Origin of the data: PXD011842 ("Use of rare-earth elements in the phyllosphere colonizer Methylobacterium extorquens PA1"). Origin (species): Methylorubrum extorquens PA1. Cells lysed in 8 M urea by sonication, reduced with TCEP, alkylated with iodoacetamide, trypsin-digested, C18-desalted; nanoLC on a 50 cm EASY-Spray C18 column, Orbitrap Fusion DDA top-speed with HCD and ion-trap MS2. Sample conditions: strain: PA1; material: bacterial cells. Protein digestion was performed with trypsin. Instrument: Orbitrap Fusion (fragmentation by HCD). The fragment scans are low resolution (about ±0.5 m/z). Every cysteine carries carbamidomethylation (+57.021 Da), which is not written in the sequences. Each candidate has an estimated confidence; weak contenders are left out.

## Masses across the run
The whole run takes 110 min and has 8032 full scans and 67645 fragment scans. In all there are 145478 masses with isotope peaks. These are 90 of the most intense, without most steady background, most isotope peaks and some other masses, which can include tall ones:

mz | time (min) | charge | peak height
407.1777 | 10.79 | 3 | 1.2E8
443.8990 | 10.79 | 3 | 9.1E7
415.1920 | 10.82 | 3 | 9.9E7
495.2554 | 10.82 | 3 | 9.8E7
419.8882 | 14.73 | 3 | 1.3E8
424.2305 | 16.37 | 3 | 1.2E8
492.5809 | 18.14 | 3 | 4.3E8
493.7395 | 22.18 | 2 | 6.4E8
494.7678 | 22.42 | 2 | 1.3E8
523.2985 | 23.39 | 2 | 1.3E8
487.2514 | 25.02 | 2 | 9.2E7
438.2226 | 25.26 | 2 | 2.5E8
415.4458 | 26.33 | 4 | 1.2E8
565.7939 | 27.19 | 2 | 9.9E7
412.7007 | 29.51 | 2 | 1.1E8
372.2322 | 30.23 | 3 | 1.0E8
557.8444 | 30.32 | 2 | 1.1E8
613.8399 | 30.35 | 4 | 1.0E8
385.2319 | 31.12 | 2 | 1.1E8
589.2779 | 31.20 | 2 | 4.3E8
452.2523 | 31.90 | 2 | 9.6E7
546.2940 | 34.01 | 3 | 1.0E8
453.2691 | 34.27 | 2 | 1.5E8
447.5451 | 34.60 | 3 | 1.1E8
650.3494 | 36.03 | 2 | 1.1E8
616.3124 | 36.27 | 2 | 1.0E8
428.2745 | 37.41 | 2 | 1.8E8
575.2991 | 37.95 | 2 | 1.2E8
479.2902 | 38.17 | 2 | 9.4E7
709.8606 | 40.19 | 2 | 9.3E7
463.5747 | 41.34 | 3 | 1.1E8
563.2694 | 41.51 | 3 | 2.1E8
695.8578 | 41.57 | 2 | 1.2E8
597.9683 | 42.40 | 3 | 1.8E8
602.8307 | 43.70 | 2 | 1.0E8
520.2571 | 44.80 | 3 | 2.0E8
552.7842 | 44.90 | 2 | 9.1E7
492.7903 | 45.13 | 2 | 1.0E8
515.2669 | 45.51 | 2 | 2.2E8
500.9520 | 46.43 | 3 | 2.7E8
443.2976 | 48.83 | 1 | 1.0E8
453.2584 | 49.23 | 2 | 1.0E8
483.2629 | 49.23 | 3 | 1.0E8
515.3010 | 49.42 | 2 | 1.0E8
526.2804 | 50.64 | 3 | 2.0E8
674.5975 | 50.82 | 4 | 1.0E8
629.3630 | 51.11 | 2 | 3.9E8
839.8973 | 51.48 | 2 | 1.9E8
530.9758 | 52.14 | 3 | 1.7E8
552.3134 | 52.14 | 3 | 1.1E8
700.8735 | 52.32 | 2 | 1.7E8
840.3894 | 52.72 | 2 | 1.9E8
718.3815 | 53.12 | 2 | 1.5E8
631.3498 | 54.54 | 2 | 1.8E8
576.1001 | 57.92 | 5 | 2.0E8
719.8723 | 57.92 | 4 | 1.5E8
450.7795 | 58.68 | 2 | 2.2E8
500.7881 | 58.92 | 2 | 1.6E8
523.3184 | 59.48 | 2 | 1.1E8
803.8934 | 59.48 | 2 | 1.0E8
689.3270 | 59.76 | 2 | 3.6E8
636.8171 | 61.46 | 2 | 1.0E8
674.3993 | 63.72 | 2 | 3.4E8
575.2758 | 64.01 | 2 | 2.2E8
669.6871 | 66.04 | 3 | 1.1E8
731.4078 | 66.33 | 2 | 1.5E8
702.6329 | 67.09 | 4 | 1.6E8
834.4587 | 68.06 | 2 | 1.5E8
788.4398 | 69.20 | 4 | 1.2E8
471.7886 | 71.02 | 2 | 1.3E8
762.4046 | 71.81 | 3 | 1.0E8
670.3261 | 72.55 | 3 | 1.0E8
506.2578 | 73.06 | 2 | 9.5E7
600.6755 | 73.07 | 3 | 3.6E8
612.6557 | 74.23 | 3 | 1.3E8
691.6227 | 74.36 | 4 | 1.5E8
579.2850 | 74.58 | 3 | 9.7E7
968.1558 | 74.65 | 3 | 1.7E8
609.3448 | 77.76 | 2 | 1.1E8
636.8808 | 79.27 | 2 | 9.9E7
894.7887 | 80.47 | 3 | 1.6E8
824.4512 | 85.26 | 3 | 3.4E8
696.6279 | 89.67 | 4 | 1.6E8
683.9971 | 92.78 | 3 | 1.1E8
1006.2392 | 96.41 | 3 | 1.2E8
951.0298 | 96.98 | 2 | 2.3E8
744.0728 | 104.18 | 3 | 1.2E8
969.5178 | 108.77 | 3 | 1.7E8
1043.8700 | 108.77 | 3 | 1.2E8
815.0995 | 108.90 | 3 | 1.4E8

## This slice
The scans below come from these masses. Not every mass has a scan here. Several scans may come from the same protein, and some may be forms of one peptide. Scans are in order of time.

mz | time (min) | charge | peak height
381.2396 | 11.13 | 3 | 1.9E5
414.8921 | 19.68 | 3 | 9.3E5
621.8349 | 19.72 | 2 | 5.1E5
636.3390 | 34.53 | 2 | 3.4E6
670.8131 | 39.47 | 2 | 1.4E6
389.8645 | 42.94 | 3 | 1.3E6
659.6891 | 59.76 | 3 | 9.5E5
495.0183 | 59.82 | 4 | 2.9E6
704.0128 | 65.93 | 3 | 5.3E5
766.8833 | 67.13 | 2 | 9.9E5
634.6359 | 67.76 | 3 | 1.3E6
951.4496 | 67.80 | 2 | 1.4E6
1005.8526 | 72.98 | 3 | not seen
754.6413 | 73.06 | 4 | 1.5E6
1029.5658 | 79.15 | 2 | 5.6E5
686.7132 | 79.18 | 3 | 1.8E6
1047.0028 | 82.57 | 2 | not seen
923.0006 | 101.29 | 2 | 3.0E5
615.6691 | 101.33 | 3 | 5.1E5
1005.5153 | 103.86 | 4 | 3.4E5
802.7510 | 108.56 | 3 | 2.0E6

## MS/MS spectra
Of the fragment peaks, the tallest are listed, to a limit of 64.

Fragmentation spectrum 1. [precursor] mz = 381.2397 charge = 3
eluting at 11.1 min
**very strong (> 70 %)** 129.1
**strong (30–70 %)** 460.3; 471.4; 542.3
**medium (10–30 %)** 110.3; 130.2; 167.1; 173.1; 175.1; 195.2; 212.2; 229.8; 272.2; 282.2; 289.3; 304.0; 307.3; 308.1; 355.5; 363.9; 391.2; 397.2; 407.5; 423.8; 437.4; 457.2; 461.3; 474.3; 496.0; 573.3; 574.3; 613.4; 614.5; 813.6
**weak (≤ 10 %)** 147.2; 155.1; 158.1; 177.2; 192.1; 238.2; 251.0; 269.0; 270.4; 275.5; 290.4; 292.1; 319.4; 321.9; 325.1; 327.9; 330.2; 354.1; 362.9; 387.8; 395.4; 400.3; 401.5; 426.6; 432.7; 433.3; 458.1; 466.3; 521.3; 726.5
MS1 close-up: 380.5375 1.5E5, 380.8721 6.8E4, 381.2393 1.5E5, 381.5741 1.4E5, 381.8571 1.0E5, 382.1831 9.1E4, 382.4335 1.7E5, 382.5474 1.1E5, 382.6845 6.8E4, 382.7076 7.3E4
Possible sequences:
#1 TKVSLAAAKPR - very strong
Protein: Nucleoside diphosphate kinase regulator (rnk, A0AAX3WB71, Methylorubrum extorquens)
Fragment assignments:
y5+: 542.3
y4+: 471.4
y8++: 407.5
y6+: 613.4
y1+: 175.1
y7++: 363.9
y2+: 272.2
y9++: 457.2
y8+: 813.6
y6+ 13C: 614.5
y6++: 307.3
y7+: 726.5
y3+: 400.3
y1-NH3+: 158.1
y10++: 521.3

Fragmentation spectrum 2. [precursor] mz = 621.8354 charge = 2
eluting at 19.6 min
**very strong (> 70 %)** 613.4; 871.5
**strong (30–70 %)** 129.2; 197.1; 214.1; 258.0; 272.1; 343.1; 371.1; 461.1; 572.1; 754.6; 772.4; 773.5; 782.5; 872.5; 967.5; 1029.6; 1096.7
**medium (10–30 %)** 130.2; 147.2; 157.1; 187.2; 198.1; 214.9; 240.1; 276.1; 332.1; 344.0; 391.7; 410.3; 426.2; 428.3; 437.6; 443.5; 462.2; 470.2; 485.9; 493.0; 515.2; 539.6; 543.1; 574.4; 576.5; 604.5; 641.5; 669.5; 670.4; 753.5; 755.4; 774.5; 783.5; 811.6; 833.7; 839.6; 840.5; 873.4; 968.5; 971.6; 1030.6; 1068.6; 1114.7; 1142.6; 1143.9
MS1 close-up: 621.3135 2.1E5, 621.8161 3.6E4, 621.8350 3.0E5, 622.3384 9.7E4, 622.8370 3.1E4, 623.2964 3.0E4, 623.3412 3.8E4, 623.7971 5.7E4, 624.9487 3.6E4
Possible sequences:
#1 GRPVCVLGQEK - very strong
Protein: Acetyl-coenzyme A carboxylase carboxyl transferase subunit alpha (accA, A0A1S1P006, Methylorubrum extorquens)
Fragment assignments:
y9+: 1029.6
y4+: 461.1
b7+: 782.5
b2-NH3+: 197.1
b9+: 967.5
b10+: 1096.7
b2+: 214.1
y1-H2O+: 129.2
b6+: 669.5
b4+: 410.3
y7+: 833.7
y2+: 276.1
y1+: 147.2
b9+ 13C: 968.5
b8+: 839.6
y9+ 13C: 1030.6
b7+ 13C: 783.5
y5+: 574.4
y4+ 13C: 462.2
b6+ 13C: 670.4

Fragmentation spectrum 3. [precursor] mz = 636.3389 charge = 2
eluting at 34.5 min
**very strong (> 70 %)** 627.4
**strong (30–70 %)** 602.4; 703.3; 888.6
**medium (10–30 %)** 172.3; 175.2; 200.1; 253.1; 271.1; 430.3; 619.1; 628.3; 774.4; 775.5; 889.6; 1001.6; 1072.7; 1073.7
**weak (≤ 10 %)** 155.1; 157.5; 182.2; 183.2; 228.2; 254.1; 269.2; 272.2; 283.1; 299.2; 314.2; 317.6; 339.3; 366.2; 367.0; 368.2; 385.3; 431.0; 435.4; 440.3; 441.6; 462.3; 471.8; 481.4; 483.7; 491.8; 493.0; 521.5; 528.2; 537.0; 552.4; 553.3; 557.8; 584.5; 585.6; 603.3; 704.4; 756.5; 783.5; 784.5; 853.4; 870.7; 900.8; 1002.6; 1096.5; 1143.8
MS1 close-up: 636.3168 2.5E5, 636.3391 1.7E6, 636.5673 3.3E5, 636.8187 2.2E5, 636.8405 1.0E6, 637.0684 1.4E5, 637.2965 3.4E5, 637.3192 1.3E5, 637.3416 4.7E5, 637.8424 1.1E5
Possible sequences:
#1 QAALNATGDAIAR - very strong
Protein: Acetyl-coenzyme A carboxylase carboxyl transferase subunit alpha (accA, A0A1S1P006, Methylorubrum extorquens)
Fragment assignments:
precursor-H2O++: 627.4
y9+: 888.6
y6+: 602.4
y7+: 703.3
y8+: 774.4
y11+: 1072.7
b2+: 200.1
y10+: 1001.6
b3+: 271.1
y9+ 13C: 889.6
y8+ 13C: 775.5
y11+ 13C: 1073.7
y4+: 430.3
y1+: 175.2
b3-H2O+: 253.1
b6-NH3+: 552.4
b5-NH3+: 481.4
b4-H2O+: 366.2
b2-H2O+: 182.2
y11++: 537.0
y2-H2O+: 228.2
y7+ 13C: 704.4
y6+ 13C: 603.3
y10+ 13C: 1002.6
b6-NH3+ 13C: 553.3

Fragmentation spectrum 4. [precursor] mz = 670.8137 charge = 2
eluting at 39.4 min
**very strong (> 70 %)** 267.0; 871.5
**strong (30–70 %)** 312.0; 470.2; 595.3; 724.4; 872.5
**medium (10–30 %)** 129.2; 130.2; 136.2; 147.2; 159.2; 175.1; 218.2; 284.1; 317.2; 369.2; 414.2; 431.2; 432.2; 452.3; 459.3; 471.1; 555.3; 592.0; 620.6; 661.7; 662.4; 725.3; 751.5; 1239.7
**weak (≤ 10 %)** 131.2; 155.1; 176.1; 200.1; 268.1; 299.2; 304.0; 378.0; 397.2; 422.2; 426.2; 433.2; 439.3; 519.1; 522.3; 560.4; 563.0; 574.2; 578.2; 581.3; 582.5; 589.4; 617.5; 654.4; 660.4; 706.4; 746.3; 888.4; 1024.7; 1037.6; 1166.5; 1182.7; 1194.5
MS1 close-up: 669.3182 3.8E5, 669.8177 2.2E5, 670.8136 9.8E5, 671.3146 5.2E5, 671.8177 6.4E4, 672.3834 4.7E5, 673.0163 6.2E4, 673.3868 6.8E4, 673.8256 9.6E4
Possible sequences: no peptide assigned

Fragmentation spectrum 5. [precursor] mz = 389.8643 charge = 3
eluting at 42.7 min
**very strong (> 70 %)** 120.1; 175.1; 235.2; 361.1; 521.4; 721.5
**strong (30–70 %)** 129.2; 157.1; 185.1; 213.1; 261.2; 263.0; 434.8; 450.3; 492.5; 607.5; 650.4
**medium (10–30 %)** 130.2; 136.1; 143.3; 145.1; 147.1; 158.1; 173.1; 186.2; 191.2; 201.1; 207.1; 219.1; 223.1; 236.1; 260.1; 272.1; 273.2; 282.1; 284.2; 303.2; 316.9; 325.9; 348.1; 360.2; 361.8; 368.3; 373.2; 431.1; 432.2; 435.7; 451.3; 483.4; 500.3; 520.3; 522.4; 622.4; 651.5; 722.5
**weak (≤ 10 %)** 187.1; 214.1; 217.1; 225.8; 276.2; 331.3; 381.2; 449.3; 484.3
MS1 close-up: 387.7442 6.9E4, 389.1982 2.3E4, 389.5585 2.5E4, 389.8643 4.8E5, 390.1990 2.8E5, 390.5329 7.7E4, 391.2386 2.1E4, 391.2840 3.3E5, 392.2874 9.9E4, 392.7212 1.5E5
Possible sequences:
#1 SPDFAEAFKR - very strong
Protein: Histidinol dehydrogenase (hisD, A0AAX3WNW1, Methylorubrum extorquens)
Fragment assignments:
y4+: 521.4
y1+: 175.1
y9+++ or y6++: 361.1
immonium F: 120.1
y6+: 721.5
y5+: 650.4
y7++: 434.8
a2+ or y1-H2O+: 157.1
y3+: 450.3
b2+: 185.1
y8++: 492.5
y4++: 261.2
y6+ 13C: 722.5
y4+ 13C: 522.4
y2+: 303.2
y5+ 13C: 651.5
y5++: 325.9
y3+ 13C: 451.3
b3-H2O+: 282.1
y3++: 225.8

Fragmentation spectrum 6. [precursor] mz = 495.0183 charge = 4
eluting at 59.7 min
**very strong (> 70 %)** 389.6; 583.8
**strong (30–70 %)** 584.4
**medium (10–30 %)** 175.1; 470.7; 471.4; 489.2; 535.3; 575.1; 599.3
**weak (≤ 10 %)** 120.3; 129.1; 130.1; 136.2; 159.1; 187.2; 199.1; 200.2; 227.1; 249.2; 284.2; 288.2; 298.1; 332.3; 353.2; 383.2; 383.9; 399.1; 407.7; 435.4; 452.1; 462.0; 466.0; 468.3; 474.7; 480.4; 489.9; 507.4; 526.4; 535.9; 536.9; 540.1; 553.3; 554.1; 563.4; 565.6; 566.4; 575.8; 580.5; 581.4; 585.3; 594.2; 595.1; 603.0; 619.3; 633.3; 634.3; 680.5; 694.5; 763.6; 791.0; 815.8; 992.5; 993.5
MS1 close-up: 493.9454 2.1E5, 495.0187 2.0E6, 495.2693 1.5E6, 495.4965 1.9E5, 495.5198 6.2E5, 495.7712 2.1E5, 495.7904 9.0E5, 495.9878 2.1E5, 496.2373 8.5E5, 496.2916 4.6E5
Possible sequences:
#1 LGIIDSIVPEATGGAHRDR - very strong
Protein: Acetyl-coenzyme A carboxylase carboxyl transferase subunit alpha (accA, A0A1S1P006, Methylorubrum extorquens)
Fragment assignments:
y11++: 583.8
y11+++: 389.6
y9++: 470.7
y10++: 535.3
y1+: 175.1
y11-H2O++: 575.1
b6+: 599.3
y8++: 435.4
y12++: 633.3
b4++: 199.1
y15++: 791.0
b3+: 284.2

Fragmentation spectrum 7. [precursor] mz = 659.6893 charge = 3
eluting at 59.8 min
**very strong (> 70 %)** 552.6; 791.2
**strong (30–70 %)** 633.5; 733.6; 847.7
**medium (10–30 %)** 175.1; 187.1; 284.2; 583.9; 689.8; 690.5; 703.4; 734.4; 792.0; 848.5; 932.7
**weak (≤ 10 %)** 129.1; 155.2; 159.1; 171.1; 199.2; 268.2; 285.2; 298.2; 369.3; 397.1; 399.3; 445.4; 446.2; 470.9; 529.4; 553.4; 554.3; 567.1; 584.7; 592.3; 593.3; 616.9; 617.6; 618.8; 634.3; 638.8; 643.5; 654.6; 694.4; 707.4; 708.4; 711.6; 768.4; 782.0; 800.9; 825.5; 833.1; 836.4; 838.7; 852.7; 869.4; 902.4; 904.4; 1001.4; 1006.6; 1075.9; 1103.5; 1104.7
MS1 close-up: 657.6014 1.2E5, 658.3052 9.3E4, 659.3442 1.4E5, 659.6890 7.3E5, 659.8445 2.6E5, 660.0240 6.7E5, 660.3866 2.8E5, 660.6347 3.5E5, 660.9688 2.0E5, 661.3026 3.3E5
Same neutral mass as scan 6, in a different charge state and at about the same time. Shared peaks include that scan's b3+, y1+, y9++, y11++, y12++ and y15++.
Possible sequences:
#1 LGIIDSIVPEATGGAHRDR - very strong
Protein: Acetyl-coenzyme A carboxylase carboxyl transferase subunit alpha (accA, A0A1S1P006, Methylorubrum extorquens)
Fragment assignments:
y15++: 791.2
y16++: 847.7
y14++: 733.6
y12++: 633.5
b3+: 284.2
y11++: 583.9
y18++: 932.7
y1+: 175.1
y13++: 689.8
y7+: 768.4
b2+: 171.1
b4+: 397.1
y9++: 470.9
y8+: 869.4

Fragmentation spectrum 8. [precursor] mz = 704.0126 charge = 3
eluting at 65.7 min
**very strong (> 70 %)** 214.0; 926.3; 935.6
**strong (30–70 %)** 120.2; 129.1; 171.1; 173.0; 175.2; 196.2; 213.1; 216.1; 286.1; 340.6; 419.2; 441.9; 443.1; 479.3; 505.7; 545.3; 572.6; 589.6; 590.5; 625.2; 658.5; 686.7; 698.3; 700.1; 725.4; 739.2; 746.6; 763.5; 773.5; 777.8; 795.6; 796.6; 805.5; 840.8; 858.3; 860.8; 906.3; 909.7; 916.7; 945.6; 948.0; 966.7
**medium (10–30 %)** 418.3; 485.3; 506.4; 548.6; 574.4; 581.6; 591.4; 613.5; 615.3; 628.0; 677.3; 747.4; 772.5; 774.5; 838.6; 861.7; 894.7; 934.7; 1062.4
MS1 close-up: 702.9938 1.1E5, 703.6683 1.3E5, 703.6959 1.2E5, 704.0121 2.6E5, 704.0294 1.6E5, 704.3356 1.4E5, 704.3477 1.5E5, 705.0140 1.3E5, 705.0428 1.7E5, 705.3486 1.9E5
Possible sequences:
#1 QIPEDHLSTDDLGVTAGWR - strong
Protein: Histidinol dehydrogenase (hisD, A0AAX3WNW1, Methylorubrum extorquens)
Fragment assignments:
a2+: 214.0
y5+: 590.5
y7+: 746.6
y10++: 545.3
y1+: 175.2
precursor-H2O+++: 698.3
y3+: 418.3
y15+++: 548.6
y17++: 934.7

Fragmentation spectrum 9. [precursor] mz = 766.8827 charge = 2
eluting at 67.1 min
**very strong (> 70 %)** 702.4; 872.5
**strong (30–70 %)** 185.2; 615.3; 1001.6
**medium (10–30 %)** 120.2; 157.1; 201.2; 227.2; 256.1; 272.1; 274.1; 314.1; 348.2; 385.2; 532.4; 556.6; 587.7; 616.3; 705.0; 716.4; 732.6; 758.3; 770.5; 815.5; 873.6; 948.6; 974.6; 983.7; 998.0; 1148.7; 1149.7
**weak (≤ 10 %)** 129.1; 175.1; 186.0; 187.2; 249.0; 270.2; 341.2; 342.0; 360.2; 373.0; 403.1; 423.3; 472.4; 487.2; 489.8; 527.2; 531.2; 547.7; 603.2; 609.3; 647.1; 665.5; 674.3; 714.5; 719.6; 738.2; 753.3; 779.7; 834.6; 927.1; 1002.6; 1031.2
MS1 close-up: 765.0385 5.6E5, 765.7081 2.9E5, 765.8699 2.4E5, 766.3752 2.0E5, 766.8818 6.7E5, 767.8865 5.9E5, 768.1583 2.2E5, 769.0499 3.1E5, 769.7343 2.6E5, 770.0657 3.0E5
Possible sequences:
#1 ALAEFEGLSPDEVR - very strong
Protein: Acetyl-coenzyme A carboxylase carboxyl transferase subunit alpha (accA, A0A1S1P006, Methylorubrum extorquens)
Fragment assignments:
y8+: 872.5
y6+: 702.4
b2+: 185.2
y5+: 615.3
y9+: 1001.6
y7+: 815.5
a2+ or y1-H2O+: 157.1
b3+: 256.1
y10+: 1148.7
b5+: 532.4
y2+: 274.1
y10+ 13C: 1149.7
y8+ 13C: 873.6
immonium F: 120.2
b4+: 385.2
y9+ 13C: 1002.6
y3+: 403.1
y1+: 175.1

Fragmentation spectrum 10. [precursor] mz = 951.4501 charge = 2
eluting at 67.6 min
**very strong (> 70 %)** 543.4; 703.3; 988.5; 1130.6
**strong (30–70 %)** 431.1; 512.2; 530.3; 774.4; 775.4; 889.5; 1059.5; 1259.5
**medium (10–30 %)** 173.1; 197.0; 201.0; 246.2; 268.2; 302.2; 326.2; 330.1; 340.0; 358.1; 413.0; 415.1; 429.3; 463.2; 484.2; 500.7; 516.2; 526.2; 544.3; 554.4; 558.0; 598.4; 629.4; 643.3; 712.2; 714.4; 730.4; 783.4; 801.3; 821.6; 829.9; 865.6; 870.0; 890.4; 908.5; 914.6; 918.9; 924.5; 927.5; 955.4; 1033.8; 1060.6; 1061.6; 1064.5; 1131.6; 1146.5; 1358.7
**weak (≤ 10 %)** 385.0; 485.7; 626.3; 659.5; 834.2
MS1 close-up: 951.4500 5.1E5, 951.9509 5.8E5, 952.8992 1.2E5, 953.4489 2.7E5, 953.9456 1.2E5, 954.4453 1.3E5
Possible sequences:
#1 ITAEEVEAAVDACPAEAR - very strong
Protein: Histidinol dehydrogenase (hisD, A0AAX3WNW1, Methylorubrum extorquens)
Fragment assignments:
y9+: 988.5
y5+: 543.4
y11+: 1130.6
y6+: 703.3
y10+: 1059.5
y12+: 1259.5
y8+: 889.5
y7+: 774.4
y10++: 530.3
b4+: 415.1
y2+: 246.2
y10+ 13C: 1060.6
b3-H2O+: 268.2
b9+: 914.6
y8+ 13C: 890.4
b6+: 643.3
y13+: 1358.7
y4-NH3+: 429.3
y11+ 13C: 1131.6
a5+: 516.2
b5-H2O+ or y5-NH3+: 526.2
b2-H2O+: 197.0

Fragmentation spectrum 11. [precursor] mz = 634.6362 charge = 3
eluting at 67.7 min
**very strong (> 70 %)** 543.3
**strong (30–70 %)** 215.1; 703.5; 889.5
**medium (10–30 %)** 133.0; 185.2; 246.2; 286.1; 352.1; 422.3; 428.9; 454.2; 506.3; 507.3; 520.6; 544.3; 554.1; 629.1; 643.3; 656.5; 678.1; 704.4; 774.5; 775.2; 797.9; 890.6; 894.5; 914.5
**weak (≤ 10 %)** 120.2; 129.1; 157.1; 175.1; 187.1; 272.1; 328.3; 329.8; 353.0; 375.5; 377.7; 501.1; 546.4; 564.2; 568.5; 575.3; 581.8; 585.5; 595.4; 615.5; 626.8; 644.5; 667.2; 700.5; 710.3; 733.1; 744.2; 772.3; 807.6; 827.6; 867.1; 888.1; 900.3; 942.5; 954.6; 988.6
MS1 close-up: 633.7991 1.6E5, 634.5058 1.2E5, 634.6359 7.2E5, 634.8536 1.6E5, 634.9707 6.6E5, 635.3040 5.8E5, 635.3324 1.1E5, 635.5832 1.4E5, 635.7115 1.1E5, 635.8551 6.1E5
The same neutral mass as scan 10, at another charge and at about the same time. Shared peaks include that scan's b6+, b9+, y2+, y5+, y6+, y7+, y8+ and y9+.
Possible sequences:
#1 ITAEEVEAAVDACPAEAR - very strong
Protein: Histidinol dehydrogenase (hisD, A0AAX3WNW1, Methylorubrum extorquens)
Fragment assignments:
y5+: 543.3
y8+: 889.5
y6+: 703.5
b2+: 215.1
y7+: 774.5
b9+: 914.5
y8+ 13C: 890.6
y6+ 13C: 704.4
b6+: 643.3
y2+: 246.2
y9+: 988.6
b7+: 772.3
y1+: 175.1
y1-H2O+: 157.1
a2+: 187.1

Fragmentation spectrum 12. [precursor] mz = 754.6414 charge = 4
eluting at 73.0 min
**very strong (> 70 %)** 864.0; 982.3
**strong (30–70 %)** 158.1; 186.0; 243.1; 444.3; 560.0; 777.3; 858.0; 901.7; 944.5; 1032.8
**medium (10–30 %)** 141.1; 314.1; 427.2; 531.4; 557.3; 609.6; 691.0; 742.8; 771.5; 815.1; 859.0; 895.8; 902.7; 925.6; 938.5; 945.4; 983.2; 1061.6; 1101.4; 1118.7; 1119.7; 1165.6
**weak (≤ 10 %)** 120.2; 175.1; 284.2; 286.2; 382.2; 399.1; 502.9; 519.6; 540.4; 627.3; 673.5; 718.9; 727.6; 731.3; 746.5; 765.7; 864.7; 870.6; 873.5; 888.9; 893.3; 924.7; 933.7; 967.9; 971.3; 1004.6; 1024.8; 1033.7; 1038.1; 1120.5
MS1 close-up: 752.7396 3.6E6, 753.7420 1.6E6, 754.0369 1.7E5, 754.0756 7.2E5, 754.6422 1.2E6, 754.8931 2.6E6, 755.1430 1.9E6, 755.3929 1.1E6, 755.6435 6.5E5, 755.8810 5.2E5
Possible sequences:
#1 NAGAIFLGAHTPEAIGDYVGGPNHVLPTAR - very strong
Protein: Histidinol dehydrogenase (hisD, A0AAX3WNW1, Methylorubrum extorquens)
Fragment assignments:
y19++: 982.3
y25+++: 864.0
y28+++: 944.5
y26+++: 901.7
y11++: 560.0
y20++: 1032.8
a2+: 158.1
y4+: 444.3
y15++ or y23+++: 777.3
b2+: 186.0
b3+: 243.1
b4+: 314.1
y11+: 1118.7
y21++ or y11-NH3+: 1101.4
y10++: 531.4
y11+ 13C: 1119.7
y12++: 609.6
y10+: 1061.6
y5+ or b6-NH3+: 557.3
y13++: 691.0
b5+: 427.2
y18++: 933.7
y9++: 502.9
y1+: 175.1
a4+: 286.2
y5-NH3+: 540.4
y9+: 1004.6
y29+++: 967.9

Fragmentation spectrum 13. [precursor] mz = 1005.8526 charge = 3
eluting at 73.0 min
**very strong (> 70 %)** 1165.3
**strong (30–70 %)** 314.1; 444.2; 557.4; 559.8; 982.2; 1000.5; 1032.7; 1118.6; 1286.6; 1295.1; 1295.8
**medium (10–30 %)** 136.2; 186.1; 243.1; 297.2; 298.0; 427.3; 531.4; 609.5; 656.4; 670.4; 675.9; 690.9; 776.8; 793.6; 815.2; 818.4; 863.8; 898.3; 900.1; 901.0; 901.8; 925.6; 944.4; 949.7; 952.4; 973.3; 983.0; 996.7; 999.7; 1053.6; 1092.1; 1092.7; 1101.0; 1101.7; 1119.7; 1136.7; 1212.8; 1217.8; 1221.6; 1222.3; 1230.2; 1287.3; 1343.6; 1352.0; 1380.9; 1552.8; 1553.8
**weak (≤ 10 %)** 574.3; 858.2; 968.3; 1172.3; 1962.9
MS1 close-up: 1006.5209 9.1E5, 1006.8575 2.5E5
Same neutral mass as scan 12, in a different charge state and at about the same time. Shared peaks include scan 12's y11++, y12++, y13++, y19++, y20++, y25+++, y26+++ and y28+++.
Possible sequences:
#1 NAGAIFLGAHTPEAIGDYVGGPNHVLPTAR - very strong
Protein: Histidinol dehydrogenase (hisD, A0AAX3WNW1, Methylorubrum extorquens)
Fragment assignments:
y23++: 1165.3
y19++: 982.2
y4+: 444.2
y11+: 1118.6
b4+: 314.1
y5+: 557.4
y11++: 559.8
y25++: 1295.1
b26++: 1286.6
y20++: 1032.7
y21++: 1101.0
b11+: 1053.6
y11+ 13C: 1119.7
y28+++: 944.4
b7-NH3+: 670.4
y10++: 531.4
y13++: 690.9
b10+: 952.4
b25++: 1230.2
y26+++: 901.8
y12++: 609.5
y22++: 1136.7
y25+++: 863.8
y6+: 656.4
b5+: 427.3
b3+: 243.1
y26++: 1352.0
y15+: 1552.8
y12+: 1217.8
b14++: 675.9
y15++: 776.8
y15+ 13C: 1553.8
b2+: 186.1
y24-H2O++: 1212.8
b18++: 900.1
b17++: 818.4
b4-NH3+: 297.2
b19++: 949.7
y21-H2O++: 1092.1
y7+: 793.6
y19+: 1962.9
b6+: 574.3

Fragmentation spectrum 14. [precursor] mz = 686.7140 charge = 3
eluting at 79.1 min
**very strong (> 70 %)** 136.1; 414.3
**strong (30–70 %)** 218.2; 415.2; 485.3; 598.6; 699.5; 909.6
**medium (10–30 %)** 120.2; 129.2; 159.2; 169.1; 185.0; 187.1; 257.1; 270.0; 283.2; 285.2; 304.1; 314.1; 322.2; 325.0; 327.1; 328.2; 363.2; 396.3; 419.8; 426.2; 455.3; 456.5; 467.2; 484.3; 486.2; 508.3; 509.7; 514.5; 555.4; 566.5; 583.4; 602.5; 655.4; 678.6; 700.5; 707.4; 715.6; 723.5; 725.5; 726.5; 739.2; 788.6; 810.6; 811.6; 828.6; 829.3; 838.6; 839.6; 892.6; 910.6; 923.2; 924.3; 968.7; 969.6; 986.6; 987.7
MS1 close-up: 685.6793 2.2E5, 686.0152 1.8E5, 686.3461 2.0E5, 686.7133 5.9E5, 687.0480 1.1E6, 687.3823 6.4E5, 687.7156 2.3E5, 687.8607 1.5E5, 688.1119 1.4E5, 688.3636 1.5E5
Possible sequences:
#1 VGGAQAVAALAYGTETIAPVAK - very strong
Protein: Histidinol dehydrogenase (hisD, A0AAX3WNW1, Methylorubrum extorquens)
Fragment assignments:
immonium Y: 136.1
y4+: 414.3
y5+: 485.3
y7+: 699.5
y6+: 598.6
b11+: 909.6
y2+: 218.2
y4+ 13C: 415.2
y10+: 986.6
b5-NH3+ or y4-H2O+: 396.3
b6+: 484.3
b9+: 725.5
b11+ 13C: 910.6
y19++: 923.2
y5+ 13C: 486.2
b11++: 455.3
b4+: 285.2
y8-H2O+ or a10+: 810.6
y3++: 159.2
b7+: 583.4
a2+ or y1-H2O+: 129.2
a7+: 555.4
y10+ 13C: 987.7
y8+: 828.6

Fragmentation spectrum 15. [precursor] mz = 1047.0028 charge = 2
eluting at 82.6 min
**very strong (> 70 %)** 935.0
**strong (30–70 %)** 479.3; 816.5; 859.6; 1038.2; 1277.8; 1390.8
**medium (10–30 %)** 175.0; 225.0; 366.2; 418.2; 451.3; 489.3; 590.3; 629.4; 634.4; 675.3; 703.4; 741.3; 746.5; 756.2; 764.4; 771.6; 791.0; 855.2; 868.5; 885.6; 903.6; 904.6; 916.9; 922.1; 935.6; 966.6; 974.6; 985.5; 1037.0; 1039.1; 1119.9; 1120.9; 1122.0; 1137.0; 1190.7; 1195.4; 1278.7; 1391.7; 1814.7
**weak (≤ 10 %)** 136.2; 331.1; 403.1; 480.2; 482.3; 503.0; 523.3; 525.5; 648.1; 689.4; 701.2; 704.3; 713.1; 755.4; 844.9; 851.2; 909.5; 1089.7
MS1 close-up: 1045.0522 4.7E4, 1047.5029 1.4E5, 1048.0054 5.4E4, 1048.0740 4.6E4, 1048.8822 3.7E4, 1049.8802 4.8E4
Compared with scan 8, this peptide measures about 17.02 Da lighter. The peaks in common include that scan's y3+, y5+, y7+ and y17++.
Possible sequences:
#1 [Gln->pyro-Glu]-QIPEDHLSTDDLGVTAGWR - very strong
Protein: Histidinol dehydrogenase (hisD, A0AAX3WNW1, Methylorubrum extorquens)
Fragment assignments:
y17++: 935.0
y12+: 1277.8
precursor-H2O++: 1038.2
y13+: 1390.8
y8+: 859.6
b7+: 816.5
y12+ 13C: 1278.7
b4+: 451.3
b6+: 703.4
y11+: 1190.7
y5+: 590.3
b8+: 903.6
y14++: 764.4
y9+: 974.6
a6+: 675.3
y4+: 489.3
y13+ 13C: 1391.7
y3+: 418.2
y7+: 746.5
b8-H2O+: 885.6
y10+: 1089.7
y6+: 689.4
b6+ 13C: 704.3
b9++: 503.0

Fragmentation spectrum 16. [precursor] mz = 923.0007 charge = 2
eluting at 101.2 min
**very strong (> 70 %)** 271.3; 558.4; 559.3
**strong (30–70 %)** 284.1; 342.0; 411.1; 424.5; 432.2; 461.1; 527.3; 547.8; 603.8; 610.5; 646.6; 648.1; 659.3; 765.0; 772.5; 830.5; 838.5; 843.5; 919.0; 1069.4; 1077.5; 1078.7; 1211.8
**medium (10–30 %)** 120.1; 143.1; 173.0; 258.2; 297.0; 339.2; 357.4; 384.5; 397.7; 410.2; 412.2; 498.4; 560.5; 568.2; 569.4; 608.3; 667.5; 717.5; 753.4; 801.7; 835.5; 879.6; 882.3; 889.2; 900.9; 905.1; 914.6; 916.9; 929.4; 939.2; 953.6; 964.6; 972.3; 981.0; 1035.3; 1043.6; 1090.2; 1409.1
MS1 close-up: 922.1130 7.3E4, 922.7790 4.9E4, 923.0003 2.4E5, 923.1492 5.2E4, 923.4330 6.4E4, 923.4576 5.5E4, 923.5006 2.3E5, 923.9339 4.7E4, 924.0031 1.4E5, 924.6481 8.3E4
Possible sequences:
#1 AAQALAEIYAALTPWQK - very strong
Protein: Acetyl-coenzyme A carboxylase carboxyl transferase subunit alpha (accA, A0A1S1P006, Methylorubrum extorquens)
Fragment assignments:
y4+: 558.4
b3+: 271.3
y5+: 659.3
y7+: 843.5
b4+: 342.0
y6+: 772.5
y9+: 1077.5
y3+: 461.1
a6+: 498.4
y2-NH3+: 258.2
b2+: 143.1

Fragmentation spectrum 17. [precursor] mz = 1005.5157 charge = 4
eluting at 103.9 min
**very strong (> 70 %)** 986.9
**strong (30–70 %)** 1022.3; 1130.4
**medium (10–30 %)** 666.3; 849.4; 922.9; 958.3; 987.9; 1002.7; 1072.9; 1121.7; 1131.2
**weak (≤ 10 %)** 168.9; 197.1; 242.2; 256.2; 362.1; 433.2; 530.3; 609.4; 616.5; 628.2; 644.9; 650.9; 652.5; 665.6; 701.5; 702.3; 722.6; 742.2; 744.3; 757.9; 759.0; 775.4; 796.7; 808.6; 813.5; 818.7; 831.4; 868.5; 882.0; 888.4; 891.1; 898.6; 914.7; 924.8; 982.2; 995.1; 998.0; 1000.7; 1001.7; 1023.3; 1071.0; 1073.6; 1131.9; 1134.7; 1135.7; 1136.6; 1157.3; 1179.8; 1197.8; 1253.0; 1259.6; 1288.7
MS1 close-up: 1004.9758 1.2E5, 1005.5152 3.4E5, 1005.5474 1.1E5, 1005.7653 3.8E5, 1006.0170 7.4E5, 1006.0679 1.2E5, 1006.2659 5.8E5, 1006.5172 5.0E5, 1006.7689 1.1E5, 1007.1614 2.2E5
Possible sequences:
#1 LMETADRFGLPVLAFVDTAGAFPGIEAEERGQAEAIAR - strong
Protein: Acetyl-coenzyme A carboxylase carboxyl transferase subunit alpha (accA, A0A1S1P006, Methylorubrum extorquens)
Fragment assignments:
y19++: 986.9
y22++: 1130.4
y20++: 1022.3
y16++: 849.4
y17++: 922.9
y18++: 958.3
y21++: 1072.9
b12++: 666.3
y23++: 1179.8
b14++: 757.9
y12++: 650.9
y25++: 1288.7
b10+: 1134.7
b15++: 831.4
b13++: 722.6

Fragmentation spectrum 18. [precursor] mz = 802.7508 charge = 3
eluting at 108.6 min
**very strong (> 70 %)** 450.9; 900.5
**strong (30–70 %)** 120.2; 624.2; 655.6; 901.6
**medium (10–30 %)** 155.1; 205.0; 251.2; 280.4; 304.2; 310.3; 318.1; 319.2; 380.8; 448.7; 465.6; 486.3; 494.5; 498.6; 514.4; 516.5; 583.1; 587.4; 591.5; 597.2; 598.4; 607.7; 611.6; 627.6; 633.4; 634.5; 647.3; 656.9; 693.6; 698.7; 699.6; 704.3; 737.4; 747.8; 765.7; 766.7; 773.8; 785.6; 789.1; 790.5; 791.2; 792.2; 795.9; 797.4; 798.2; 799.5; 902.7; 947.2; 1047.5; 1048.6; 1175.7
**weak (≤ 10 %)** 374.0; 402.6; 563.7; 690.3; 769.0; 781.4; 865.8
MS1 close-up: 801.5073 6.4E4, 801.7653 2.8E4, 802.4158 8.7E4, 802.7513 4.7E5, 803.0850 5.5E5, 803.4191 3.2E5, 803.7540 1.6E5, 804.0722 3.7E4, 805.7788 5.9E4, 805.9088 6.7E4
Possible sequences:
#1 FGLPVLAFVDTAGAFPGIEAEER - very strong
Protein: Acetyl-coenzyme A carboxylase carboxyl transferase subunit alpha (accA, A0A1S1P006, Methylorubrum extorquens)
Fragment assignments:
y8+: 900.5
y8++: 450.9
immonium F: 120.2
y8+ 13C: 901.6
y12++: 624.2
b2+: 205.0
b5+: 514.4
y2+: 304.2
y5+: 633.4
y11+: 1175.7
y18++: 947.2
y9+: 1047.5
b3+: 318.1
y4-H2O+ or a5+: 486.3
y15++: 781.4

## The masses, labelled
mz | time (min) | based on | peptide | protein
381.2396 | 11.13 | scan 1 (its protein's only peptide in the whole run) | TKVSLAAAKPR | rnk (rests on one peptide)
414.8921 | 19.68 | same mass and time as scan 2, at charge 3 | GRPVCVLGQEK | accA
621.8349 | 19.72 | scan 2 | GRPVCVLGQEK | accA
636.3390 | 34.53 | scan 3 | QAALNATGDAIAR | accA
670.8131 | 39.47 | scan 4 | unknown | -
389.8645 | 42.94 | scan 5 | SPDFAEAFKR | hisD
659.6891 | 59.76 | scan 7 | LGIIDSIVPEATGGAHRDR | accA
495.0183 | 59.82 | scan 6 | LGIIDSIVPEATGGAHRDR | accA
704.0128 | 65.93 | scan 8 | QIPEDHLSTDDLGVTAGWR | hisD
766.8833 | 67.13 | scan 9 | ALAEFEGLSPDEVR | accA
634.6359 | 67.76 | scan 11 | ITAEEVEAAVDACPAEAR | hisD
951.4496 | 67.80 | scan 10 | ITAEEVEAAVDACPAEAR | hisD
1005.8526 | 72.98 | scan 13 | NAGAIFLGAHTPEAIGDYVGGPNHVLPTAR | hisD
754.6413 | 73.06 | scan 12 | NAGAIFLGAHTPEAIGDYVGGPNHVLPTAR | hisD
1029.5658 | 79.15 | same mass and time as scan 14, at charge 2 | VGGAQAVAALAYGTETIAPVAK | hisD
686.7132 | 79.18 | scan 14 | VGGAQAVAALAYGTETIAPVAK | hisD
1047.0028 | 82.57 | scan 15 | [Gln->pyro-Glu]-QIPEDHLSTDDLGVTAGWR | hisD
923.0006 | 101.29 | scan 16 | AAQALAEIYAALTPWQK | accA
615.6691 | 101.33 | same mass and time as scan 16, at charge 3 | AAQALAEIYAALTPWQK | accA
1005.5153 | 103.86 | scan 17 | LMETADRFGLPVLAFVDTAGAFPGIEAEERGQAEAIAR | accA
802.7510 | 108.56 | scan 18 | FGLPVLAFVDTAGAFPGIEAEER | accA

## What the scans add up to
- Scans 2, 3, 6, 7, 9, 16, 17 and 18: 7 peptides of Acetyl-coenzyme A carboxylase carboxyl transferase subunit alpha (accA, A0A1S1P006, Methylorubrum extorquens). These scans cover residues 47-63, 110-120, 146-183 and 261-306 of its 320 residues.
- Scans 5, 8, 10, 11, 12, 13, 14 and 15: 5 peptides of Histidinol dehydrogenase (hisD, A0AAX3WNW1, Methylorubrum extorquens). These scans cover residues 8-17, 69-86, 103-121, 188-209 and 346-375 of its 431 residues.